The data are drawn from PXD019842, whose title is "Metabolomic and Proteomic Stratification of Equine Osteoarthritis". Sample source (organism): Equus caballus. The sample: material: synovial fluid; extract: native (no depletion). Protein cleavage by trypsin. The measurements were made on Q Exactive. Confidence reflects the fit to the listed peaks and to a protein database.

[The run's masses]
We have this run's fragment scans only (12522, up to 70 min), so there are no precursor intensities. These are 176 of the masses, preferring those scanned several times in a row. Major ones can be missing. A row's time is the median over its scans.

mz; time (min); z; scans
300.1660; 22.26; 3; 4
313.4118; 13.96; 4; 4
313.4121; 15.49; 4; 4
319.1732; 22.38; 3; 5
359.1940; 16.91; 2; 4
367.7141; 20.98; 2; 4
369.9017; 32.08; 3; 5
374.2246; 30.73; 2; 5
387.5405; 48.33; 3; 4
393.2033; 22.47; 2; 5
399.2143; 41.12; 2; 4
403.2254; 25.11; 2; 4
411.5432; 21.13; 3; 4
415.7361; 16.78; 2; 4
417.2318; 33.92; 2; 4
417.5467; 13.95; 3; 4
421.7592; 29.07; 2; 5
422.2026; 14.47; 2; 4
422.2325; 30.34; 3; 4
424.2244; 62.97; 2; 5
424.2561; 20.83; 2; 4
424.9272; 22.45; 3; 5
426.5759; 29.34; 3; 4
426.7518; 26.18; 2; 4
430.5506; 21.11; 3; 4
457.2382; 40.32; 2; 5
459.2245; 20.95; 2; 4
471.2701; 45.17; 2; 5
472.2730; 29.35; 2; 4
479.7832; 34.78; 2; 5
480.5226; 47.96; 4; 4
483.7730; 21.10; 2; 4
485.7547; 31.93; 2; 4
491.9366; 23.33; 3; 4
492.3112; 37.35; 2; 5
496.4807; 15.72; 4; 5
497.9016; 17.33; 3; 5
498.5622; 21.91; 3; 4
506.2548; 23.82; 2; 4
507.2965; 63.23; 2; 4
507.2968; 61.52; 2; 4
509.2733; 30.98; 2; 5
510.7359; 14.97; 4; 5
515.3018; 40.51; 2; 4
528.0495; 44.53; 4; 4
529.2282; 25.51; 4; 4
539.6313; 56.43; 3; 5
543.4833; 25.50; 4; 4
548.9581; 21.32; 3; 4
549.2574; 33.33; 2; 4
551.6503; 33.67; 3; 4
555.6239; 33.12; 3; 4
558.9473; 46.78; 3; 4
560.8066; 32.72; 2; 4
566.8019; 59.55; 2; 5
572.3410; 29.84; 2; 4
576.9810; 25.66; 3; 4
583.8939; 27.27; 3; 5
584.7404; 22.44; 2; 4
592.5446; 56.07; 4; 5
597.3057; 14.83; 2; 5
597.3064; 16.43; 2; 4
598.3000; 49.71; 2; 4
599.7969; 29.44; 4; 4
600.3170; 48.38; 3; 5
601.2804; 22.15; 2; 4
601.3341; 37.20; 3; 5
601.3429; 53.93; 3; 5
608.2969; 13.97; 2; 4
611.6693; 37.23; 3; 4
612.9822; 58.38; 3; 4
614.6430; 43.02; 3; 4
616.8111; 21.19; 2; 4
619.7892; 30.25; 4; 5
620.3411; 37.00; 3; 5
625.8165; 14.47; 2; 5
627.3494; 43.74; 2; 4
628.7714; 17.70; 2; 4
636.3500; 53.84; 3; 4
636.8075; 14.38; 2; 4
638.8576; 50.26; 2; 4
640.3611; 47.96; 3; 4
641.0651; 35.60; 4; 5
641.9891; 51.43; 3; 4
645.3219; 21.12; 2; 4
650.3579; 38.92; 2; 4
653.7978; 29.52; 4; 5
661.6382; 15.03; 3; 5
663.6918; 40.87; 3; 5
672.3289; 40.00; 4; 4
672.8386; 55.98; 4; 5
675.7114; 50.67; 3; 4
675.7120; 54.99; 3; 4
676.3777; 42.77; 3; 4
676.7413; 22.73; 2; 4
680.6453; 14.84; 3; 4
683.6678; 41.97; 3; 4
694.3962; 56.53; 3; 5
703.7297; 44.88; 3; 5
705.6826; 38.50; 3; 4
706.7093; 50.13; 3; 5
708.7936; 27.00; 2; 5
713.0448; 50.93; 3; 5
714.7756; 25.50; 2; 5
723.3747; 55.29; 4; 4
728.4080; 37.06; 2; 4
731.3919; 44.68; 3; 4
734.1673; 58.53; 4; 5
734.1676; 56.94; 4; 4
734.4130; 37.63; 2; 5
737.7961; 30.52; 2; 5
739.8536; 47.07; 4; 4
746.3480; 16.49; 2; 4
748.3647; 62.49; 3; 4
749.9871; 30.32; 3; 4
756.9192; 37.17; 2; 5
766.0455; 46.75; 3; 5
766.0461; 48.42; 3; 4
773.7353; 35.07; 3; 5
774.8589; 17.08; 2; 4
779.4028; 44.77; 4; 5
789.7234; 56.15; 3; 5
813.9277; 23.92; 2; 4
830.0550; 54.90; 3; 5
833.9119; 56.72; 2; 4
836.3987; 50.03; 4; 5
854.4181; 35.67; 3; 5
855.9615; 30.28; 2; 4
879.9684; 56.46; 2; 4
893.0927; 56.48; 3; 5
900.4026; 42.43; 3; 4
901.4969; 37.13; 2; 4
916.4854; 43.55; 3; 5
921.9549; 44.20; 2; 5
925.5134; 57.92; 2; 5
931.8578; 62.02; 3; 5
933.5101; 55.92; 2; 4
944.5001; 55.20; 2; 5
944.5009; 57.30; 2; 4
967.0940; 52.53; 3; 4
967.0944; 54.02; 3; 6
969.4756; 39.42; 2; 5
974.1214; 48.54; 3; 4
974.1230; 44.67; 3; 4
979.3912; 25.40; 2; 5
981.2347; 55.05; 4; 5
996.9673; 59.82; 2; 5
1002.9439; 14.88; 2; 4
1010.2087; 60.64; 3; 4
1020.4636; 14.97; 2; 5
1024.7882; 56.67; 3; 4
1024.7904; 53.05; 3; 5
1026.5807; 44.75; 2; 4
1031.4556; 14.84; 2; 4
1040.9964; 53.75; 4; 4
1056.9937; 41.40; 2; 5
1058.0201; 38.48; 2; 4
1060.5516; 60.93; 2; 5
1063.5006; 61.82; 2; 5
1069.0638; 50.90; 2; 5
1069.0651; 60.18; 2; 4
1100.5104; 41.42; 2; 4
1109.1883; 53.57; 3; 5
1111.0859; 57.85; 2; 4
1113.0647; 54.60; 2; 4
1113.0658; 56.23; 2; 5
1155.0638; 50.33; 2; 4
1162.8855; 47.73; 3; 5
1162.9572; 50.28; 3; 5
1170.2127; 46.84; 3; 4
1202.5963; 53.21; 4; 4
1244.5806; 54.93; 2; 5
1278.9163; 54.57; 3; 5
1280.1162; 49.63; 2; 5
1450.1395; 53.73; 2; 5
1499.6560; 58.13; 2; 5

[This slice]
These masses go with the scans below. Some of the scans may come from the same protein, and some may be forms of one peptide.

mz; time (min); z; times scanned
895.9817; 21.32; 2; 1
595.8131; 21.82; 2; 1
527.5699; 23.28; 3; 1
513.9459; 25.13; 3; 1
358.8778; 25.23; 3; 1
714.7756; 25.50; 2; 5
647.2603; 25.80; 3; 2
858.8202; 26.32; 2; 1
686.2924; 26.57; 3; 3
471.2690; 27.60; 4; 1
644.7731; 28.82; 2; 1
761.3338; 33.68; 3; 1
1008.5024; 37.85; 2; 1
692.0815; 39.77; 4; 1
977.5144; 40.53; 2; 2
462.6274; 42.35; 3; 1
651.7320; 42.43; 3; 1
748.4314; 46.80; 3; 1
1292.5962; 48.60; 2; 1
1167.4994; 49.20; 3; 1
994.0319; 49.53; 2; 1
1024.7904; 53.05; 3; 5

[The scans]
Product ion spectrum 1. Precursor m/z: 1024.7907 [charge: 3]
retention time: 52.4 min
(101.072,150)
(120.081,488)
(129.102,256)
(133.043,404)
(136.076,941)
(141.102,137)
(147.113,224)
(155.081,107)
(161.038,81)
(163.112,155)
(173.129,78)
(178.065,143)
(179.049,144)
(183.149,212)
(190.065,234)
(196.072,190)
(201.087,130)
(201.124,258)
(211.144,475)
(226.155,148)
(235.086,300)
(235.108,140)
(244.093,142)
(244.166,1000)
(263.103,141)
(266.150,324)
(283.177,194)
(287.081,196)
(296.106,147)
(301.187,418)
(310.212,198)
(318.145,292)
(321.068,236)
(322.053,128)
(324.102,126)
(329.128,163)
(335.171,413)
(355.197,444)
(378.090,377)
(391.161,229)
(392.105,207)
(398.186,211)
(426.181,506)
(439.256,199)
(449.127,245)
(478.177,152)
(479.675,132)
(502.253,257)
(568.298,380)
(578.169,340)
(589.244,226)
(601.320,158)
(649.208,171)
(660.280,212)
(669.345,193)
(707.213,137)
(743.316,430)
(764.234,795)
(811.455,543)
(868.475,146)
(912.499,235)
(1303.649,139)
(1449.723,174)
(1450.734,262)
Sequence: (cam)-C(cam)C(cam)AEADPPAC(cam)YATVFDQFTPLVEEPK
Conf.: 30%
Next best: C(cam)C(cam)AE(cam)ADPPAC(cam)YATVFDQFTPLVEEPK, 5%
Assigned peaks under the best match: y(1) (147.113); y(2) (244.166); y(4) (502.253); y(5) (601.320); y(7) (811.455); y(8) (912.499); y(12) (1449.723); b(2) (378.090); b(3) (449.127); b(4) (578.169); b(5) (649.208); b(6) (764.234); y(1)-H2O (129.102); y(2)-H2O (226.155); y(3)-H2O (355.197); a(1) (190.065); internal PPA (266.150); internal PLV (310.212); internal PAC(cam) (329.128); internal FDQ (391.161); internal PPAC(cam) (426.181); internal PLVE (439.256); internal PLVEE (568.298); internal PPAC(cam)Y (589.244); internal PPAC(cam)YA (660.280); imm(Q) (101.072); imm(F) (120.081); imm(C(cam)) (133.043); imm(Y) (136.076); y(12) 13C (1450.734)

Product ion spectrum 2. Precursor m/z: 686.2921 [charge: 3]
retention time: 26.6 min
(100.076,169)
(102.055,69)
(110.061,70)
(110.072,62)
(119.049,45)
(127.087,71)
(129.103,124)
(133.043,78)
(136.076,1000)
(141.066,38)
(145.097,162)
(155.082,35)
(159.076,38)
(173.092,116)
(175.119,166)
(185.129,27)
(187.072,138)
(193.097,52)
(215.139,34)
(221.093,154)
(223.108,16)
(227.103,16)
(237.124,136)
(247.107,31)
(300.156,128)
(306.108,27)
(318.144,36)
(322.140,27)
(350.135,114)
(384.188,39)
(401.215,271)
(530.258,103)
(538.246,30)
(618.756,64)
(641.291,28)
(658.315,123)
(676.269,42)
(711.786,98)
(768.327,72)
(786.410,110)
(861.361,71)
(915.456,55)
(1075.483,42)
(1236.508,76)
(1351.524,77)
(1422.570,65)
Sequence: not identified

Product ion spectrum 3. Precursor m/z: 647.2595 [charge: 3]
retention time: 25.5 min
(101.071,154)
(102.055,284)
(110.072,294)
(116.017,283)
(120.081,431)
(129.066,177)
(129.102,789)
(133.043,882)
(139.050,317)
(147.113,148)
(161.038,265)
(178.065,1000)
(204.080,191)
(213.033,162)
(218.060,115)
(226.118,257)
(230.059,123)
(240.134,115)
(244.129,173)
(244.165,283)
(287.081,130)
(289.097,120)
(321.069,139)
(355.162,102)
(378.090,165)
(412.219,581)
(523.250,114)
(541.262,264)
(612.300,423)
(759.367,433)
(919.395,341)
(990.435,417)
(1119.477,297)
Sequence: C(cam)C(cam)GAEDKEAC(cam)FAEE(-h2o)GPK
Conf.: 65%
Next best: C(cam)C(cam)GAEDKEAC(cam)FAE(-h2o)EGPK, 25%
Assigned peaks under the best match: y(1) (147.113); y(2) (244.165); y(4) (412.219); y(5) (541.262); y(6) (612.300); y(7) (759.367); y(8) (919.395); y(9) (990.435); y(10) (1119.477); b(2) (321.069); b(3) (378.090); y(1)-H2O (129.102); y(5)-H2O (523.250); a(1) (133.043); internal GA-CO (101.071); internal GA (129.066); internal C(cam)G (218.060); internal DK (244.129); internal C(cam)GA (289.097); imm(E) (102.055); imm(F) (120.081)

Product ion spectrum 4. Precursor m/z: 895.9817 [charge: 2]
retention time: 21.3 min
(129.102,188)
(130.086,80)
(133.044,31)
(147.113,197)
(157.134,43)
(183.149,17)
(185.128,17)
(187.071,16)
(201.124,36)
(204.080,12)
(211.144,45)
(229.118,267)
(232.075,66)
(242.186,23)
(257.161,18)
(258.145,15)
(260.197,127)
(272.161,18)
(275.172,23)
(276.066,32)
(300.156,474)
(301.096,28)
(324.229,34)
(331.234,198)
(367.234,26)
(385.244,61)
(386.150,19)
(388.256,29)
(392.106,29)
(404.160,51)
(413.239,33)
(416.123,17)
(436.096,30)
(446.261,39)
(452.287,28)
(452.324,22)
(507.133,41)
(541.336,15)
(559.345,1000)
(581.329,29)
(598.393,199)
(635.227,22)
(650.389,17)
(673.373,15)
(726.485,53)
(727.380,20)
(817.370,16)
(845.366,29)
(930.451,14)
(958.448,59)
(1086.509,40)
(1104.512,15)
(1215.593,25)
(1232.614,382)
Sequence: IGELERTLSAVSMQQK as its M+1 isotope
Conf.: 45%
Next best: none close
Assigned peaks: y(1) (147.113); y(2) (275.172); b(3) (300.156); b(4) (413.239); y(1)-H2O (129.102); y(1)-NH3 (130.086); y(2)-H2O (257.161); y(2)-NH3 (258.145); a(3) (272.161); a(4) (385.244)

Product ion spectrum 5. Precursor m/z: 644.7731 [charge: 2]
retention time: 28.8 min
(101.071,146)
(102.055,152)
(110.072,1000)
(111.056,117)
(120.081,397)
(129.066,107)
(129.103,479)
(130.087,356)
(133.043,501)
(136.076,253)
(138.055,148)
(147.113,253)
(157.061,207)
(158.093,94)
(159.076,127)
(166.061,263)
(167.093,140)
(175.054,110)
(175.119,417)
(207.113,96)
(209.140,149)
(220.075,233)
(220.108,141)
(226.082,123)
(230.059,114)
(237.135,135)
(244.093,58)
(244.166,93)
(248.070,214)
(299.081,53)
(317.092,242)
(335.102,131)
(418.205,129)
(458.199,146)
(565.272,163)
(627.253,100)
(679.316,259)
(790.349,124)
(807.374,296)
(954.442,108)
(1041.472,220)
Sequence: C(cam)SSFQNFGE(cam)R
Conf.: 75%
Next best: none close
Assigned peaks: y(1) (175.119); y(3) (418.205); y(4) (565.272); y(5) (679.316); y(6) (807.374); y(7) (954.442); y(8) (1041.472); b(2) (248.070); b(3) (335.102); y(1)-NH3 (158.093); y(6)-NH3 (790.349); b(2)-H2O (230.059); b(3)-H2O (317.092); a(1) (133.043); a(2) (220.075); internal GE(cam)-H2O (226.082); internal GE(cam) (244.093); imm(Q) (101.071); imm(F) (120.081)

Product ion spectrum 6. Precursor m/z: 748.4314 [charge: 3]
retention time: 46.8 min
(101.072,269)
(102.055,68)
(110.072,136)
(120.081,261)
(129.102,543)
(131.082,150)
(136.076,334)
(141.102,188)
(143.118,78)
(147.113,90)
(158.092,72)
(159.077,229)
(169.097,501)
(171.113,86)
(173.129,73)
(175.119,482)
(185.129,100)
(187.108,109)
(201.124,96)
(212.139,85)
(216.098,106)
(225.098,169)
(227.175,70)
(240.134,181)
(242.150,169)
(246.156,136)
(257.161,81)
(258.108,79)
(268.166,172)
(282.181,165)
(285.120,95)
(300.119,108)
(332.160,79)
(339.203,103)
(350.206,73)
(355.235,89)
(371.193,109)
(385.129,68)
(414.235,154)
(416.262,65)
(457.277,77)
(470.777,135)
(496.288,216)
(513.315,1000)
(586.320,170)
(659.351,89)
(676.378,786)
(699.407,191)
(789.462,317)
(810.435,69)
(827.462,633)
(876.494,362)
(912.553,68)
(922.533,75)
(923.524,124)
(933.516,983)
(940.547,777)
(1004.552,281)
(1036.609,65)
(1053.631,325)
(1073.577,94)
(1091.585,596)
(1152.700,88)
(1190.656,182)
Sequence: KTVQELQLLVSAGSLYPAVAR
Conf.: 75%
Next best: none close
Assigned peaks: y(1) (175.119); y(2) (246.156); y(4) (416.262); y(5) (513.315); y(5)(2+) (257.161); y(6) (676.378); y(7) (789.462); y(8) (876.494); y(9) (933.516); y(10) (1004.552); y(11) (1091.585); y(12) (1190.656); b(4) (457.277); b(5) (586.320); b(6) (699.407); b(6)(2+) (350.206); b(7) (827.462); b(7)(2+) (414.235); b(8) (940.547); b(8)(2+) (470.777); b(9) (1053.631); b(10) (1152.700); y(1)-NH3 (158.092); y(5)-NH3 (496.288); y(6)-NH3 (659.351); y(11)-H2O (1073.577); b(2)-H2O (212.139); b(7)-NH3 (810.435); b(8)-H2O (922.533); b(8)-NH3 (923.524); b(9)-NH3 (1036.609); a(8) (912.553); internal SA-CO (131.082); internal PA-CO (141.102); internal AV-CO (143.118); internal SA (159.077); internal PA (169.097); internal AV (171.113); internal TV-CO (173.129); internal VS (187.108); internal TV (201.124); internal SAG (216.098); internal LL (227.175); internal LQ (242.150); internal QE (258.108); internal PAV (268.166); internal YPA (332.160); internal PAVA (339.203); internal LQL (355.235); internal QEL (371.193); imm(Q) (101.072); imm(E) (102.055); imm(Y) (136.076)

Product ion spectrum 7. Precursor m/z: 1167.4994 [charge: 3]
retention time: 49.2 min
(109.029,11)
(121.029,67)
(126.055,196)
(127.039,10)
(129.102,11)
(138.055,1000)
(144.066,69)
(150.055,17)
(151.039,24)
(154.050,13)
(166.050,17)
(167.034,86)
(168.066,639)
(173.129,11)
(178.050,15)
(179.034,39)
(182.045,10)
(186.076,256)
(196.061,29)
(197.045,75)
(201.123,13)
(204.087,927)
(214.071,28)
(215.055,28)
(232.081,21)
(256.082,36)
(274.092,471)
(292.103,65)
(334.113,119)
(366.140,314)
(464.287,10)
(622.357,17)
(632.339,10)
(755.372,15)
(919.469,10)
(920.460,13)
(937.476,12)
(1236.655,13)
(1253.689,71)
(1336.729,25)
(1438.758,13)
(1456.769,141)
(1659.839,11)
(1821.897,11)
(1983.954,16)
Sequence: TVLGN(HexNAc5Hex4NeuAc2)FSAFVAK as its M+1 isotope
Conf.: 90%
Next best: none close
Assigned peaks: y(4) (464.287); y(6) (622.357); b(2) (201.123); b(6) (632.339); b(9) (937.476); y(1)-H2O (129.102); b(9)-H2O (919.469); b(9)-NH3 (920.460); a(2) (173.129); HexNAc fragment oxonium (138.055); HexNAc fragment oxonium (144.066); HexNAc-2H2O oxonium (168.066); HexNAc-H2O oxonium (186.076); HexNAc oxonium (204.087); NeuAc-H2O oxonium (274.092); NeuAc oxonium (292.103); HexHexNAc oxonium (366.140); Y0 (1253.689); Y1 (1456.769); Y2 (1659.839); Y3 (1821.897); Y4 (1983.954)

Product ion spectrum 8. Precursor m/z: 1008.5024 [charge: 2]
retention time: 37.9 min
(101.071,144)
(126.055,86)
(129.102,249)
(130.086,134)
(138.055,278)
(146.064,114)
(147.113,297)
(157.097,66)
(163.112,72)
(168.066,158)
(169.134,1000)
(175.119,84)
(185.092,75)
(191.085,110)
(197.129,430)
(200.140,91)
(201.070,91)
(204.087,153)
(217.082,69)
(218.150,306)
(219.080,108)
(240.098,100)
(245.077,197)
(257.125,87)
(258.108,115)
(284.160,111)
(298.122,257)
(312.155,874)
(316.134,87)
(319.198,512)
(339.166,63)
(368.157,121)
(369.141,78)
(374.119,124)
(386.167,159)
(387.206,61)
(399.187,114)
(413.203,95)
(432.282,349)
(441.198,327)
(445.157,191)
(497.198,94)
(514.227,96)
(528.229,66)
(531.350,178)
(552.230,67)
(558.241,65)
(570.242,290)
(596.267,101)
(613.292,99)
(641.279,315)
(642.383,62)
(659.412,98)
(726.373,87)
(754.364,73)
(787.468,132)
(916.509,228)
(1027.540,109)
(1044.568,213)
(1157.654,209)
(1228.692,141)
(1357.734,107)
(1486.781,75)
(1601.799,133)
Sequence: MSPVDEEALQEQQVLTAK
Conf.: 99%
Next best: none close
Assigned peaks: y(1) (147.113); y(2) (218.150); y(3) (319.198); y(4) (432.282); y(5) (531.350); y(6) (659.412); y(7) (787.468); y(8) (916.509); y(9) (1044.568); y(10) (1157.654); y(11) (1228.692); y(12) (1357.734); y(13) (1486.781); y(14) (1601.799); b(2) (219.080); b(3) (316.134); y(1)-H2O (129.102); y(1)-NH3 (130.086); y(2)-H2O (200.140); y(6)-NH3 (642.383); y(9)-NH3 (1027.540); b(2)-H2O (201.070); b(3)-H2O (298.122); a(2) (191.085); internal SPV (284.160); internal PVD (312.155); internal QEQ-H2O (368.157); internal DEE (374.119); internal QEQ (386.167); internal SPVD (399.187); internal PVDE (441.198); internal DEEA (445.157); internal QEQQ (514.227); internal PVDEE (570.242); internal PVDEEA (641.279); imm(Q) (101.071)

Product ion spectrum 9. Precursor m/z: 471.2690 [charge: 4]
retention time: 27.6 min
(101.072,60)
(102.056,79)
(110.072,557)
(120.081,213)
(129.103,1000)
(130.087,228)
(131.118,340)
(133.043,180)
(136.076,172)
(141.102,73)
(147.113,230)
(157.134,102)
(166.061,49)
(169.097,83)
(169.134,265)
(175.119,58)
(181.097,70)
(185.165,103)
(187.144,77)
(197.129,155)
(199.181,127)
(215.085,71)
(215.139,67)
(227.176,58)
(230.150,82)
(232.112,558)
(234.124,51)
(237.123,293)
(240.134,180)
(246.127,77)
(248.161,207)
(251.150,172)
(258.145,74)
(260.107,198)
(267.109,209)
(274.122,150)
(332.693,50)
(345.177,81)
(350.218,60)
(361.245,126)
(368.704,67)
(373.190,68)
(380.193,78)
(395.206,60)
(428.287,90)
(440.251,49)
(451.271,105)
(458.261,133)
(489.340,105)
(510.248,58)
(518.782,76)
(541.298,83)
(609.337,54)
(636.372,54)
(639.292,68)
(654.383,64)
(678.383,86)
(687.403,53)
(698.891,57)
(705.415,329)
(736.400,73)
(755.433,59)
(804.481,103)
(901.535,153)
Sequence: LC(cam)VLHEKTPVSEKITK
Conf.: 99%
Next best: none close
Assigned peaks: y(1) (147.113); y(2) (248.161); y(3) (361.245); y(4) (489.340); y(6) (705.415); y(7) (804.481); y(8) (901.535); y(8)(2+) (451.271); y(12)(2+) (698.891); y(13)(2+) (755.433); b(2) (274.122); b(3) (373.190); y(1)-H2O (129.103); y(1)-NH3 (130.087); y(2)-H2O (230.150); y(6)-H2O (687.403); a(2) (246.127); internal SEK (345.177); internal VLH (350.218); internal LHE (380.193); internal HEK (395.206); internal SEKI (458.261); internal C(cam)VLH (510.248); internal PVSEK (541.298); internal PVSEKI (654.383); imm(E) (102.056); imm(H) (110.072); imm(C(cam)) (133.043)

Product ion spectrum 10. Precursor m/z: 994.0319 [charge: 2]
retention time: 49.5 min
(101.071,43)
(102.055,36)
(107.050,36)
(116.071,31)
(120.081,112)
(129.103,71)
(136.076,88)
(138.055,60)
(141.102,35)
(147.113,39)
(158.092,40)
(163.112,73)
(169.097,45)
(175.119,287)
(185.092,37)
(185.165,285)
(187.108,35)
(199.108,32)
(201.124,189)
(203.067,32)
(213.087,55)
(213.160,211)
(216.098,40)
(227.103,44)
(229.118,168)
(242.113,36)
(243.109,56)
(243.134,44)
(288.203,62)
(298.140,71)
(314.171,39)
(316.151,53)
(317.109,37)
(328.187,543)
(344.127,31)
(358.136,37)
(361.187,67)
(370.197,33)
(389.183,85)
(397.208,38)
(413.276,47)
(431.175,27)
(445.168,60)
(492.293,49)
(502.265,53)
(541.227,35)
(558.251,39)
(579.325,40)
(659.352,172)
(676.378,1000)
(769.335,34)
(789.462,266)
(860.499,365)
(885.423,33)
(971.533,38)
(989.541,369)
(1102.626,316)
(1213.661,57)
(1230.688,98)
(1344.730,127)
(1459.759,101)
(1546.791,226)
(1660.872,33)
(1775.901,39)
Sequence: VLDLSDNQLEALPSGFLR
Conf.: 99%
Next best: none close
Assigned peaks: y(1) (175.119); y(2) (288.203); y(4) (492.293); y(5) (579.325); y(6) (676.378); y(7) (789.462); y(8) (860.499); y(9) (989.541); y(10) (1102.626); y(11) (1230.688); y(12) (1344.730); y(13) (1459.759); y(14) (1546.791); b(2) (213.160); b(3) (328.187); y(1)-NH3 (158.092); y(6)-NH3 (659.352); y(9)-H2O (971.533); y(11)-NH3 (1213.661); a(2) (185.165); internal PS (185.092); internal LS (201.124); internal SD (203.067); internal LD (229.118); internal PSG (242.113); internal NQ (243.109); internal LE (243.134); internal DLS-H2O (298.140); internal LEA (314.171); internal DLS (316.151); internal SDN (317.109); internal DNQ (358.136); internal PSGF (389.183); internal DLSD (431.175); internal SDNQ (445.168); internal PSGFL (502.265); imm(Q) (101.071); imm(E) (102.055); imm(F) (120.081)

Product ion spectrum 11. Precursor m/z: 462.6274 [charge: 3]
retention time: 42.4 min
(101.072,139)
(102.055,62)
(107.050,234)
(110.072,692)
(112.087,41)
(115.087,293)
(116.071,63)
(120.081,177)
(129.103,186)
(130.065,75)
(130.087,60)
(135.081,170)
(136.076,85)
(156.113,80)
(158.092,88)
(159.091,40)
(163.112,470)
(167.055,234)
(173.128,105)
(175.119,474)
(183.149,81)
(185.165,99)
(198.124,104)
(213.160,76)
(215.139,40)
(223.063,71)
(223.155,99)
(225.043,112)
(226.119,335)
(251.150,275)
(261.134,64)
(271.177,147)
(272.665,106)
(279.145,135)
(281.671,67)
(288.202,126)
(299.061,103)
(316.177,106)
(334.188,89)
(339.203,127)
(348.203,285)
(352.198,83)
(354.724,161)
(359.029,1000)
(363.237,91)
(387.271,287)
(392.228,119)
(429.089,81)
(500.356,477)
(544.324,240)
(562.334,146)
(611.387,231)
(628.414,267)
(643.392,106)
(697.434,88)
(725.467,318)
Sequence: PIHLTVPQLVLR
Conf.: 99%
Next best: none close
Assigned peaks: y(1) (175.119); y(2) (288.202); y(3) (387.271); y(4) (500.356); y(5) (628.414); y(6) (725.467); y(6)(2+) (363.237); b(3) (348.203); b(5) (562.334); b(5)(2+) (281.671); y(1)-NH3 (158.092); y(2)-NH3 (271.177); y(5)-NH3 (611.387); y(6)-NH3(2+) (354.724); b(5)-H2O (544.324); b(5)-H2O(2+) (272.665); b(6)-H2O (643.392); a(2) (183.149); internal LV-CO (185.165); internal PQ-CO (198.124); internal LV (213.160); internal LT (215.139); internal IH-CO (223.155); internal PQ (226.119); internal IH (251.150); internal HLT-H2O (334.188); internal PQL (339.203); internal HLT (352.198); imm(Q) (101.072); imm(H) (110.072); imm(R-NH3) (112.087)

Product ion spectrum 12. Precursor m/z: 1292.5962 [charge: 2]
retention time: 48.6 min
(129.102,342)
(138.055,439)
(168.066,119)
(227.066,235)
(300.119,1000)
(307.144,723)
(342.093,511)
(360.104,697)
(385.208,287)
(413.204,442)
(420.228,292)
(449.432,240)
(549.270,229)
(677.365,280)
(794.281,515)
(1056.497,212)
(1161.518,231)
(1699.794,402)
Sequence: EDDLPSDLPALAADFAEDKEIC(cam)K + a sodium ion in place of a proton (+21.982 Da) (site open)
Conf.: 40%
Next best: none close
Assigned peaks: y(2) (307.144); y(3) (420.228); y(4) (549.270); y(5) (677.365); y(9) (1161.518); y(15) (1699.794); y(19)(2+) (1056.497); b(3) (360.104); y(1)-H2O (129.102); b(2)-H2O (227.066); b(3)-H2O (342.093); internal PSD (300.119); internal DLPS (413.204)

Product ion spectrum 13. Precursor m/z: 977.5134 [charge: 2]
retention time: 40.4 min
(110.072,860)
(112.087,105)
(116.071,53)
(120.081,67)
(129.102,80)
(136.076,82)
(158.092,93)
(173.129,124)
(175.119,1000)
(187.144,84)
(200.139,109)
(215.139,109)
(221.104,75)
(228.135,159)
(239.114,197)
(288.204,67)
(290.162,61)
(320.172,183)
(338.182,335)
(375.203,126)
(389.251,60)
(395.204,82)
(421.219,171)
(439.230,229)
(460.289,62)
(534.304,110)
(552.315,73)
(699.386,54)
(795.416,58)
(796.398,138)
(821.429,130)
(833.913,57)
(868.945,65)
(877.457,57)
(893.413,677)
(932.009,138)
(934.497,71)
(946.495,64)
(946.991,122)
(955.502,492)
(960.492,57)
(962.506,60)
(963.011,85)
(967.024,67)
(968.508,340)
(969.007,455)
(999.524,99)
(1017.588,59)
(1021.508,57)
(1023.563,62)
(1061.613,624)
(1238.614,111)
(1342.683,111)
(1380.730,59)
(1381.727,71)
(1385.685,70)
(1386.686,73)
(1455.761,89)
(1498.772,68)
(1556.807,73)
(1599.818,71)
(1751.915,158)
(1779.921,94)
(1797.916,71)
Sequence: SLHTLFGDKLC(cam)TVATLR with a sodium ion in place of a proton (+21.982 Da); the site is not settled
Conf.: 90%
Next best: none close
Assigned peaks: y(1) (175.119); y(2) (288.204); y(3) (389.251); y(4) (460.289); y(9) (1061.613); y(15)(2+) (877.457); b(3) (338.182); b(4) (439.230); b(5) (552.315); b(6) (699.386); b(8) (893.413); b(9) (1021.508); b(15)(2+) (833.913); b(16) (1779.921); y(1)-NH3 (158.092); y(11)-NH3 (1238.614); y(12)-NH3 (1385.685); y(13)-NH3 (1498.772); y(14)-NH3 (1599.818); y(15)-NH3(2+) (868.945); b(3)-H2O (320.172); b(4)-H2O (421.219); b(5)-H2O (534.304); a(2) (173.129); a(16) (1751.915); prec-H2O(2+) (968.508); prec-NH3(2+) (969.007); internal TL-CO (187.144); internal TL (215.139); internal HT-H2O (221.104); internal HT (239.114); imm(H) (110.072); imm(R-NH3) (112.087); imm(F) (120.081); y(12)-NH3 13C (1386.686)

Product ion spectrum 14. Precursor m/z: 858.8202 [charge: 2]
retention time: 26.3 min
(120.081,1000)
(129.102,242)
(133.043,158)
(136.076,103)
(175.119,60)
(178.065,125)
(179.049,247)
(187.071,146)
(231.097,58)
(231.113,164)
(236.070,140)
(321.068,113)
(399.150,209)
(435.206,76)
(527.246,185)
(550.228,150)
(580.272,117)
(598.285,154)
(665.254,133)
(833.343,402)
Sequence: ADFTEC(cam)C(cam)PADDKAGC(cam)
Conf.: 99%
Next best: none close
Assigned peaks: y(1) (179.049); y(2) (236.070); y(4) (435.206); y(5) (550.228); y(6) (665.254); y(8) (833.343); b(2) (187.071); internal TE (231.097); internal C(cam)C(cam) (321.068); internal PADD (399.150); internal PADDK (527.246); internal PADDKA (598.285); imm(F) (120.081); imm(C(cam)) (133.043)

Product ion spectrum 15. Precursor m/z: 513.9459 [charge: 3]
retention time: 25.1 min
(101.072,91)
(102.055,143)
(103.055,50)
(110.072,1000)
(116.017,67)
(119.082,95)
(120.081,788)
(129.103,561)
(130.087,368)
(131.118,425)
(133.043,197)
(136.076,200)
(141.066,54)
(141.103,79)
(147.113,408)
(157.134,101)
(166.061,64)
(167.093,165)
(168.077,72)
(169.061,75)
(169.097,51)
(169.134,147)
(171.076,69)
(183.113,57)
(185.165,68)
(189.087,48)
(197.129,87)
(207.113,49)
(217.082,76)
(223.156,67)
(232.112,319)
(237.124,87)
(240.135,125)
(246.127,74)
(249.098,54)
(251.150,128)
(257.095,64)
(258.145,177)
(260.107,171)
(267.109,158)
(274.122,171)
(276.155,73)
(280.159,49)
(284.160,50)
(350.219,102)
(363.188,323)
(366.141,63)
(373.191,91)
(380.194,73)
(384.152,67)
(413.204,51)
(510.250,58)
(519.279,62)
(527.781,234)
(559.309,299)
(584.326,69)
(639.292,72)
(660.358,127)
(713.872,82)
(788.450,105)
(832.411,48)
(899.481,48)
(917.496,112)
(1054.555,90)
Relative to scan 9, the neutral mass is about 342.23 Da lighter. Recurring here: scan 9's b(2), b(3) and y(1). Shifted by that mass, divided by the ion's charge: scan 9's y(6) to 363.188 (y(3) here), y(8) to 559.309 (y(5) here), y(8)(2+) to 280.159 (y(5)(2+) here), y(12)(2+) to 527.781 (y(9)(2+) here), y(13)(2+) to 584.326 (y(10)(2+) here).
Sequence: LC(cam)VLHEKTPVSEK
Conf.: 99%
Next best: none close
Assigned peaks: y(1) (147.113); y(2) (276.155); y(3) (363.188); y(5) (559.309); y(5)(2+) (280.159); y(6) (660.358); y(7) (788.450); y(8) (917.496); y(9) (1054.555); y(9)(2+) (527.781); y(10)(2+) (584.326); y(12)(2+) (713.872); b(2) (274.122); b(3) (373.191); y(1)-H2O (129.103); y(1)-NH3 (130.087); y(2)-H2O (258.145); y(8)-H2O (899.481); a(2) (246.127); internal PV-CO (169.134); internal SE-CO (189.087); internal PV (197.129); internal SE (217.082); internal LH-CO (223.156); internal C(cam)V-CO (232.112); internal HE-H2O (249.098); internal LH (251.150); internal C(cam)V (260.107); internal HE (267.109); internal PVS (284.160); internal VLH (350.219); internal LHE (380.194); internal PVSE (413.204); internal C(cam)VLH (510.250); imm(E) (102.055); imm(H) (110.072); imm(C(cam)) (133.043)

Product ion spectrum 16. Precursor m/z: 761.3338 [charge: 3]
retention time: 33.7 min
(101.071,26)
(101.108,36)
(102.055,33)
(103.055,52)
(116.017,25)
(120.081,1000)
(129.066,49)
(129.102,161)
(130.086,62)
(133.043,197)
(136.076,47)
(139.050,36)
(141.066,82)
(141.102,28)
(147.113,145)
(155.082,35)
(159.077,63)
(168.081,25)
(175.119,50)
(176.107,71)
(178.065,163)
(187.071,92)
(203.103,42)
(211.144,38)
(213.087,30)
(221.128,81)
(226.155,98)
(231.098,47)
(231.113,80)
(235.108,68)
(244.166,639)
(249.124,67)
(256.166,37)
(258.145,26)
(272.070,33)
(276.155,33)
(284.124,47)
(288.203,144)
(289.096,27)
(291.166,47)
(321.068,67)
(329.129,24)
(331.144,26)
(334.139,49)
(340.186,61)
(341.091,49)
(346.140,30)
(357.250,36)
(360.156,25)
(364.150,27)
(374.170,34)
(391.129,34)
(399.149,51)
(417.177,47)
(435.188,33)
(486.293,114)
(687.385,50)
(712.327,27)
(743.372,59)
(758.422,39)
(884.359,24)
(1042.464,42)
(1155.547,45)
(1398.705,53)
Sequence: ADFTEC(cam)C(cam)PADDK(glut)AGC(cam)LIPK
Conf.: 85%
Next best: none close
Assigned peaks: y(1) (147.113); y(2) (244.166); y(3) (357.250); y(6) (687.385); y(7) (758.422); y(12) (1398.705); b(2) (187.071); b(3) (334.139); b(4) (435.188); y(1)-H2O (129.102); y(1)-NH3 (130.086); y(2)-H2O (226.155); b(4)-H2O (417.177); a(2) (159.077); internal AG-CO (101.071); internal AG (129.066); internal TE-CO (203.103); internal IP (211.144); internal TE-H2O (213.087); internal FT-CO (221.128); internal TE (231.098); internal FT-H2O (231.113); internal FT (249.124); internal PAD (284.124); internal AGC(cam) (289.096); internal C(cam)C(cam) (321.068); internal C(cam)PA (329.129); internal GC(cam)L (331.144); internal DFT-H2O (346.140); internal DFT (364.150); internal TEC(cam) (391.129); internal PADD (399.149); imm(K) (101.108); imm(E) (102.055); imm(F) (120.081); imm(C(cam)) (133.043)

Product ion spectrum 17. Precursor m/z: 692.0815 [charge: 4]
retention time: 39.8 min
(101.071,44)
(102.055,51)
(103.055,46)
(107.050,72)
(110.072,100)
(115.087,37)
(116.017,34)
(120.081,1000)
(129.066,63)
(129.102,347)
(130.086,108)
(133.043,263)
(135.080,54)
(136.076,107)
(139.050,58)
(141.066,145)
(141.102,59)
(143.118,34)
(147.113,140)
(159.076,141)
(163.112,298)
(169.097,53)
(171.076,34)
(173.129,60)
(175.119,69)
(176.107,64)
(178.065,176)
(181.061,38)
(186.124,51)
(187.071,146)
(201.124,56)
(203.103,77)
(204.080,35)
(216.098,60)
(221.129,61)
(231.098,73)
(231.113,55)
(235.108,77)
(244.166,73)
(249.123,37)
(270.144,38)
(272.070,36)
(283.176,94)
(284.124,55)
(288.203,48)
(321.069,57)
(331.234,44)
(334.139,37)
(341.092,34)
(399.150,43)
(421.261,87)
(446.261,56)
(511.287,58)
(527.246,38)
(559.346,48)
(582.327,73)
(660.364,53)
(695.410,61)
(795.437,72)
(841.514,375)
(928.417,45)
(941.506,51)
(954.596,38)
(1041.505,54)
Sequence: ADFTEC(cam)C(cam)PADDKAGC(cam)LIPK(cam)LDALK
Conf.: 40%
Next best: none close
Assigned peaks: y(1) (147.113); y(3) (331.234); y(4) (446.261); y(5) (559.346); y(7) (841.514); y(7)(2+) (421.261); y(8) (954.596); y(17)(2+) (941.506); b(2) (187.071); b(3) (334.139); y(1)-H2O (129.102); y(1)-NH3 (130.086); a(2) (159.076); internal PAD (284.124); internal PADD (399.150); internal PK(cam)LD (511.287); internal PADDK (527.246); internal PK(cam)LDA (582.327); internal PK(cam)LDAL (695.410); imm(E) (102.055); imm(F) (120.081); imm(C(cam)) (133.043)

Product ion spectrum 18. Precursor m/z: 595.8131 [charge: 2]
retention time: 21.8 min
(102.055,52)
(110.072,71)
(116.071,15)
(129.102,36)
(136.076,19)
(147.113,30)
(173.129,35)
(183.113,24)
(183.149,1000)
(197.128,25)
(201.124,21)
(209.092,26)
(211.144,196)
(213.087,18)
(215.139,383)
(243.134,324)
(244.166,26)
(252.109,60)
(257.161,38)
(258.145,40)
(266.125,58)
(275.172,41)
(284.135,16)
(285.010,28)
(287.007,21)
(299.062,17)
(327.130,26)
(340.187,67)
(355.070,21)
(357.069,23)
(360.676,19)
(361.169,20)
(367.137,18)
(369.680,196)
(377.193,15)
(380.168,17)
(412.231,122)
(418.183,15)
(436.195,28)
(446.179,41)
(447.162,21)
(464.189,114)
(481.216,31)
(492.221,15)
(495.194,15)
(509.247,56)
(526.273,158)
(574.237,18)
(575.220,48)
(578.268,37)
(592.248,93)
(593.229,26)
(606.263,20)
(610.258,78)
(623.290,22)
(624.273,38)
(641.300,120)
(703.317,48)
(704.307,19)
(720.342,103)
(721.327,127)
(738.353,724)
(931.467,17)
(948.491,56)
Sequence: IEPIPDNHQK
Conf.: 99%
Next best: none close
Assigned peaks: y(1) (147.113); y(2) (275.172); y(3) (412.231); y(4) (526.273); y(5) (641.300); y(6) (738.353); y(6)(2+) (369.680); y(8) (948.491); b(2) (243.134); b(3) (340.187); y(1)-H2O (129.102); y(2)-H2O (257.161); y(2)-NH3 (258.145); y(4)-NH3 (509.247); y(5)-H2O (623.290); y(5)-NH3 (624.273); y(6)-H2O (720.342); y(6)-NH3 (721.327); y(6)-H2O(2+) (360.676); y(6)-NH3(2+) (361.169); y(8)-NH3 (931.467); a(2) (215.139); internal PI-CO (183.149); internal PI (211.144); internal PD (213.087); internal NH (252.109); internal HQ (266.125); internal PDN (327.130); internal DNH (367.137); internal NHQ (380.168); internal PDNH (464.189); internal DNHQ (495.194); internal PDNHQ (592.248); imm(E) (102.055); imm(H) (110.072)

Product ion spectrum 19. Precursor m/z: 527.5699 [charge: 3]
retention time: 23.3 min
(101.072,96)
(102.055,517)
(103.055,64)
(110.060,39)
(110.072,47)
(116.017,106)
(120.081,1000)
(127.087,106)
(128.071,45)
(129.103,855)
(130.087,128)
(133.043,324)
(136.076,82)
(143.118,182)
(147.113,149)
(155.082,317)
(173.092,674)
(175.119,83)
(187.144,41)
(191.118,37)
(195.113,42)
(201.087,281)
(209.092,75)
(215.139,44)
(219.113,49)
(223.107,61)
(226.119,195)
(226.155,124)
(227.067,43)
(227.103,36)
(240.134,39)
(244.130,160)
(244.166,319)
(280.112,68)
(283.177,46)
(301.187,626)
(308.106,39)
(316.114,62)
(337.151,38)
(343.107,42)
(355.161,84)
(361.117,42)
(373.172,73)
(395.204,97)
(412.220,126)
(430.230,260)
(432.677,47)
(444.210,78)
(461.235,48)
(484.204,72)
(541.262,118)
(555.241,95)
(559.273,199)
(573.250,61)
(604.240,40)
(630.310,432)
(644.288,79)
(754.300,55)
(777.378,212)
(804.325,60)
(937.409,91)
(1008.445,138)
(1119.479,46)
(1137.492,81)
Sequence: AEDKEAC(cam)FAEEGPK
Conf.: 99%
Next best: none close
Assigned peaks: y(1) (147.113); y(2) (244.166); y(3) (301.187); y(4) (430.230); y(5) (559.273); y(6) (630.310); y(7) (777.378); y(8) (937.409); y(9) (1008.445); y(10) (1137.492); b(2) (201.087); b(3) (316.114); b(4) (444.210); b(5) (573.250); b(6) (644.288); b(7) (804.325); y(1)-H2O (129.103); y(1)-NH3 (130.087); y(2)-H2O (226.155); y(3)-H2O (283.177); y(4)-H2O (412.220); y(5)-H2O (541.262); y(10)-H2O (1119.479); b(5)-H2O (555.241); a(2) (173.092); internal GP-CO (127.087); internal GP (155.082); internal FA-CO (191.118); internal FA (219.113); internal DK (244.130); internal C(cam)F-CO (280.112); internal C(cam)F (308.106); internal EAC(cam)-H2O (343.107); internal EDK-H2O (355.161); internal EAC(cam) (361.117); internal EDK (373.172); imm(E) (102.055); imm(F) (120.081); imm(C(cam)) (133.043)

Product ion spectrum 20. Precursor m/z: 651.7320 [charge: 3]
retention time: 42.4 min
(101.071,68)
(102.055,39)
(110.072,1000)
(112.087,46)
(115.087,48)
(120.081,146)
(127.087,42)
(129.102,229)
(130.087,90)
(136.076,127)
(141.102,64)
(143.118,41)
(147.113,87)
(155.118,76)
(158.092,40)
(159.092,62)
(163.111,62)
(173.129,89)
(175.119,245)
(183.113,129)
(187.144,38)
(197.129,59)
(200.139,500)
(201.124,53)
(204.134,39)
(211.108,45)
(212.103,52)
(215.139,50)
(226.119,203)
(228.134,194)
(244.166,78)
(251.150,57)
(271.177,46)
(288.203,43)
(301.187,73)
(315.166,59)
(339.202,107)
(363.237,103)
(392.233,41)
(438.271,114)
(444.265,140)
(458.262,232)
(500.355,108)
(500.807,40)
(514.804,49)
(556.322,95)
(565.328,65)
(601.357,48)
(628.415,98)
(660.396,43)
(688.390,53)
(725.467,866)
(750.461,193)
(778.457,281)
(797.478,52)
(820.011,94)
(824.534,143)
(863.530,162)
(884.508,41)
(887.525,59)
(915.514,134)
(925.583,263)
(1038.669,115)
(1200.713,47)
Against scan 11, the neutral mass is about 567.31 Da heavier. Shared peaks include scan 11's y(1), y(2), y(4), y(5), y(6) and y(6)(2+). Shifted by that mass, divided by the ion's charge: that scan's b(3) to 915.514 (b(8) here), b(5)(2+) to 565.328 (b(10)(2+) here).
Sequence: NLSPRPIHLTVPQLVLR
Conf.: 99%
Next best: none close
Assigned peaks: y(1) (175.119); y(2) (288.203); y(4) (500.355); y(5) (628.415); y(6) (725.467); y(6)(2+) (363.237); y(7) (824.534); y(8) (925.583); y(9) (1038.669); y(14)(2+) (820.011); y(15)(2+) (863.530); b(2) (228.134); b(3) (315.166); b(7) (778.457); b(8) (915.514); b(8)(2+) (458.262); b(9)(2+) (514.804); b(10)(2+) (565.328); y(1)-NH3 (158.092); y(2)-NH3 (271.177); b(2)-NH3 (211.108); b(10)-H2O(2+) (556.322); a(2) (200.139); a(7) (750.461); a(8) (887.525); internal LS-CO (173.129); internal LS-H2O (183.113); internal LT-CO (187.144); internal VP (197.129); internal LS (201.124); internal LT (215.139); internal PQ (226.119); internal IH (251.150); internal PQL (339.202); internal VPQL (438.271); internal PRPIH (601.357); imm(Q) (101.071); imm(H) (110.072); imm(R-NH3) (112.087)

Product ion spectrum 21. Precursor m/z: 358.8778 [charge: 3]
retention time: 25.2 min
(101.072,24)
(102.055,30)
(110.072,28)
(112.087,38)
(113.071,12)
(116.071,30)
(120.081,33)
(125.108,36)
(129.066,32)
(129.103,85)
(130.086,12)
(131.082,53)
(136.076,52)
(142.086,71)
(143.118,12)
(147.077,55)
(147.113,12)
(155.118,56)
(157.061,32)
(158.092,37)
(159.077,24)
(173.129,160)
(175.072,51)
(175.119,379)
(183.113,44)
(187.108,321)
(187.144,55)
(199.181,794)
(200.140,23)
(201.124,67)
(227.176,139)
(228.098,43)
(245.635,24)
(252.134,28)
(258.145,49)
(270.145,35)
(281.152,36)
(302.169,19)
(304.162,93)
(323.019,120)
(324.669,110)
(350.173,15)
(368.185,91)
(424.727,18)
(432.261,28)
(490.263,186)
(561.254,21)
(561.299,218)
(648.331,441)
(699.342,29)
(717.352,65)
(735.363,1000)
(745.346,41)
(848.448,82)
Sequence: ILLSSAK(cm)ER
Conf.: 75%
Next best: none close
Assigned peaks: y(1) (175.119); y(2) (304.162); y(3) (490.263); y(3)(2+) (245.635); y(4) (561.299); y(4)(2+) (281.152); y(5) (648.331); y(5)(2+) (324.669); y(6) (735.363); y(6)(2+) (368.185); y(7) (848.448); y(7)(2+) (424.727); b(2) (227.176); y(1)-NH3 (158.092); y(6)-H2O (717.352); a(2) (199.181); internal SA-CO (131.082); internal SS-CO (147.077); internal SS-H2O (157.061); internal SA (159.077); internal LS-CO (173.129); internal SS (175.072); internal LS-H2O (183.113); internal LS (201.124); internal AK(cm) (258.145); imm(E) (102.055); imm(R-NH3) (112.087)

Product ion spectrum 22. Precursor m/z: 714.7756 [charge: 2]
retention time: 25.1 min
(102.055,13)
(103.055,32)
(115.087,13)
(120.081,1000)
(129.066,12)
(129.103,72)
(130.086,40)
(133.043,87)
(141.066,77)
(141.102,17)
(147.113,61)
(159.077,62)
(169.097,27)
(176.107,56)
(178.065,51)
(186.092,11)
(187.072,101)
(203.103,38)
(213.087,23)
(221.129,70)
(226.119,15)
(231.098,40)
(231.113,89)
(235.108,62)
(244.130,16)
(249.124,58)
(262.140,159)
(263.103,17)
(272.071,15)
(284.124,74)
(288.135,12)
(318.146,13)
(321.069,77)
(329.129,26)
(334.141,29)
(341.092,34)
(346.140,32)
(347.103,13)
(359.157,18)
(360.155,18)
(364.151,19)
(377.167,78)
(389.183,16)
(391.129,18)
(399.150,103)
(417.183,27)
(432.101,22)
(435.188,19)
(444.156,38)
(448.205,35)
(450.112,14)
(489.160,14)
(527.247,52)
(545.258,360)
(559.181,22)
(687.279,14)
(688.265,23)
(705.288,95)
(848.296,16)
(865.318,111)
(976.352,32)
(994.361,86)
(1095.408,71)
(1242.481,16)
Against scan 14, the neutral mass is about 288.09 Da lighter. Shared peaks include scan 14's b(2). Shifted by that mass: that scan's y(4) to 147.113 (y(1) here), y(5) to 262.140 (y(2) here), y(6) to 377.167 (y(3) here), y(8) to 545.258 (y(5) here).
Sequence: ADFTEC(cam)C(cam)PADDK
Conf.: 99%
Next best: none close
Assigned peaks: y(1) (147.113); y(2) (262.140); y(3) (377.167); y(4) (448.205); y(5) (545.258); y(6) (705.288); y(7) (865.318); y(8) (994.361); y(9) (1095.408); y(10) (1242.481); b(2) (187.072); b(3) (334.141); b(4) (435.188); y(1)-H2O (129.103); y(1)-NH3 (130.086); y(2)-H2O (244.130); y(3)-H2O (359.157); y(5)-H2O (527.247); y(6)-H2O (687.279); y(6)-NH3 (688.265); y(7)-NH3 (848.296); y(8)-H2O (976.352); a(2) (159.077); internal PA-CO (141.102); internal PA (169.097); internal TE-CO (203.103); internal TE-H2O (213.087); internal FT-CO (221.129); internal TE (231.098); internal FT-H2O (231.113); internal DF-CO (235.108); internal FT (249.124); internal DF (263.103); internal PAD (284.124); internal C(cam)C(cam) (321.069); internal C(cam)PA (329.129); internal DFT-H2O (346.140); internal DFT (364.151); internal TEC(cam) (391.129); internal PADD (399.150); internal EC(cam)C(cam)-H2O (432.101); internal C(cam)PAD (444.156); internal EC(cam)C(cam) (450.112); internal C(cam)C(cam)PA (489.160); imm(E) (102.055); imm(F) (120.081); imm(C(cam)) (133.043)

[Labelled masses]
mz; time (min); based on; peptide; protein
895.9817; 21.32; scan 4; IGELERTLSAVSMQQK as its M+1 isotope (only a guess); -
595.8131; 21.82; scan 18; IEPIPDNHQK; IGHM (or a close relative)
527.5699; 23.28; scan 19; AEDKEAC(cam)FAEEGPK; a variant or close relative of ALB
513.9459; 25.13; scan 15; LC(cam)VLHEKTPVSEK; ALB
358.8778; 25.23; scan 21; ILLSSAK(cm)ER (uncertain); ALB, if the peptide is right
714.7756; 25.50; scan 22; ADFTEC(cam)C(cam)PADDK; ALB
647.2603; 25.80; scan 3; C(cam)C(cam)GAEDKEAC(cam)FAEE(-h2o)GPK (site uncertain); a variant or close relative of ALB
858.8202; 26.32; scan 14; ADFTEC(cam)C(cam)PADDKAGC(cam); a variant or close relative of ALB
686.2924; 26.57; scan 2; no label; -
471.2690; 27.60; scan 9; LC(cam)VLHEKTPVSEKITK; ALB
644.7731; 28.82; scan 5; C(cam)SSFQNFGE(cam)R (uncertain); ALB, if the peptide is right
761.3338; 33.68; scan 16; ADFTEC(cam)C(cam)PADDK(glut)AGC(cam)LIPK; a variant or close relative of ALB
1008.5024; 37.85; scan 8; MSPVDEEALQEQQVLTAK; AGT
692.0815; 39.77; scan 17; ADFTEC(cam)C(cam)PADDKAGC(cam)LIPK(cam)LDALK (only a guess); a variant or close relative of ALB, if the peptide is right
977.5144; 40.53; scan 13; SLHTLFGDKLC(cam)TVATLR with a sodium ion in place of a proton (+21.982 Da); the site is not settled; ALB
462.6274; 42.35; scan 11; PIHLTVPQLVLR; AGT
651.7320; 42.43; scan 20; NLSPRPIHLTVPQLVLR; AGT
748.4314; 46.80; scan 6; KTVQELQLLVSAGSLYPAVAR (uncertain); -
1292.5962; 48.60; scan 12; EDDLPSDLPALAADFAEDKEIC(cam)K, carrying a sodium ion in place of a proton (+21.982 Da) at an undetermined site (only a guess); ALB, if the peptide is right
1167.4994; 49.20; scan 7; TVLGN(HexNAc5Hex4NeuAc2)FSAFVAK as its M+1 isotope; ALB
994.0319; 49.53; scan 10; VLDLSDNQLEALPSGFLR; LRG1
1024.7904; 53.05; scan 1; (cam)-C(cam)C(cam)AEADPPAC(cam)YATVFDQFTPLVEEPK (only a guess); a variant or close relative of ALB, if the peptide is right

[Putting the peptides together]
- Scans 3, 7, 9, 13, 14, 15, 16, 19 and 22: 9 peptides of Albumin (ALB, P35747) or of its close relatives. Scans 1, 5, 12, 17 and 21 may belong here too.
- Scans 8, 11 and 20: 3 peptides of Angiotensinogen (AGT, F6W4R2). These scans cover residues 92-109 and 387-403 of its 499 residues.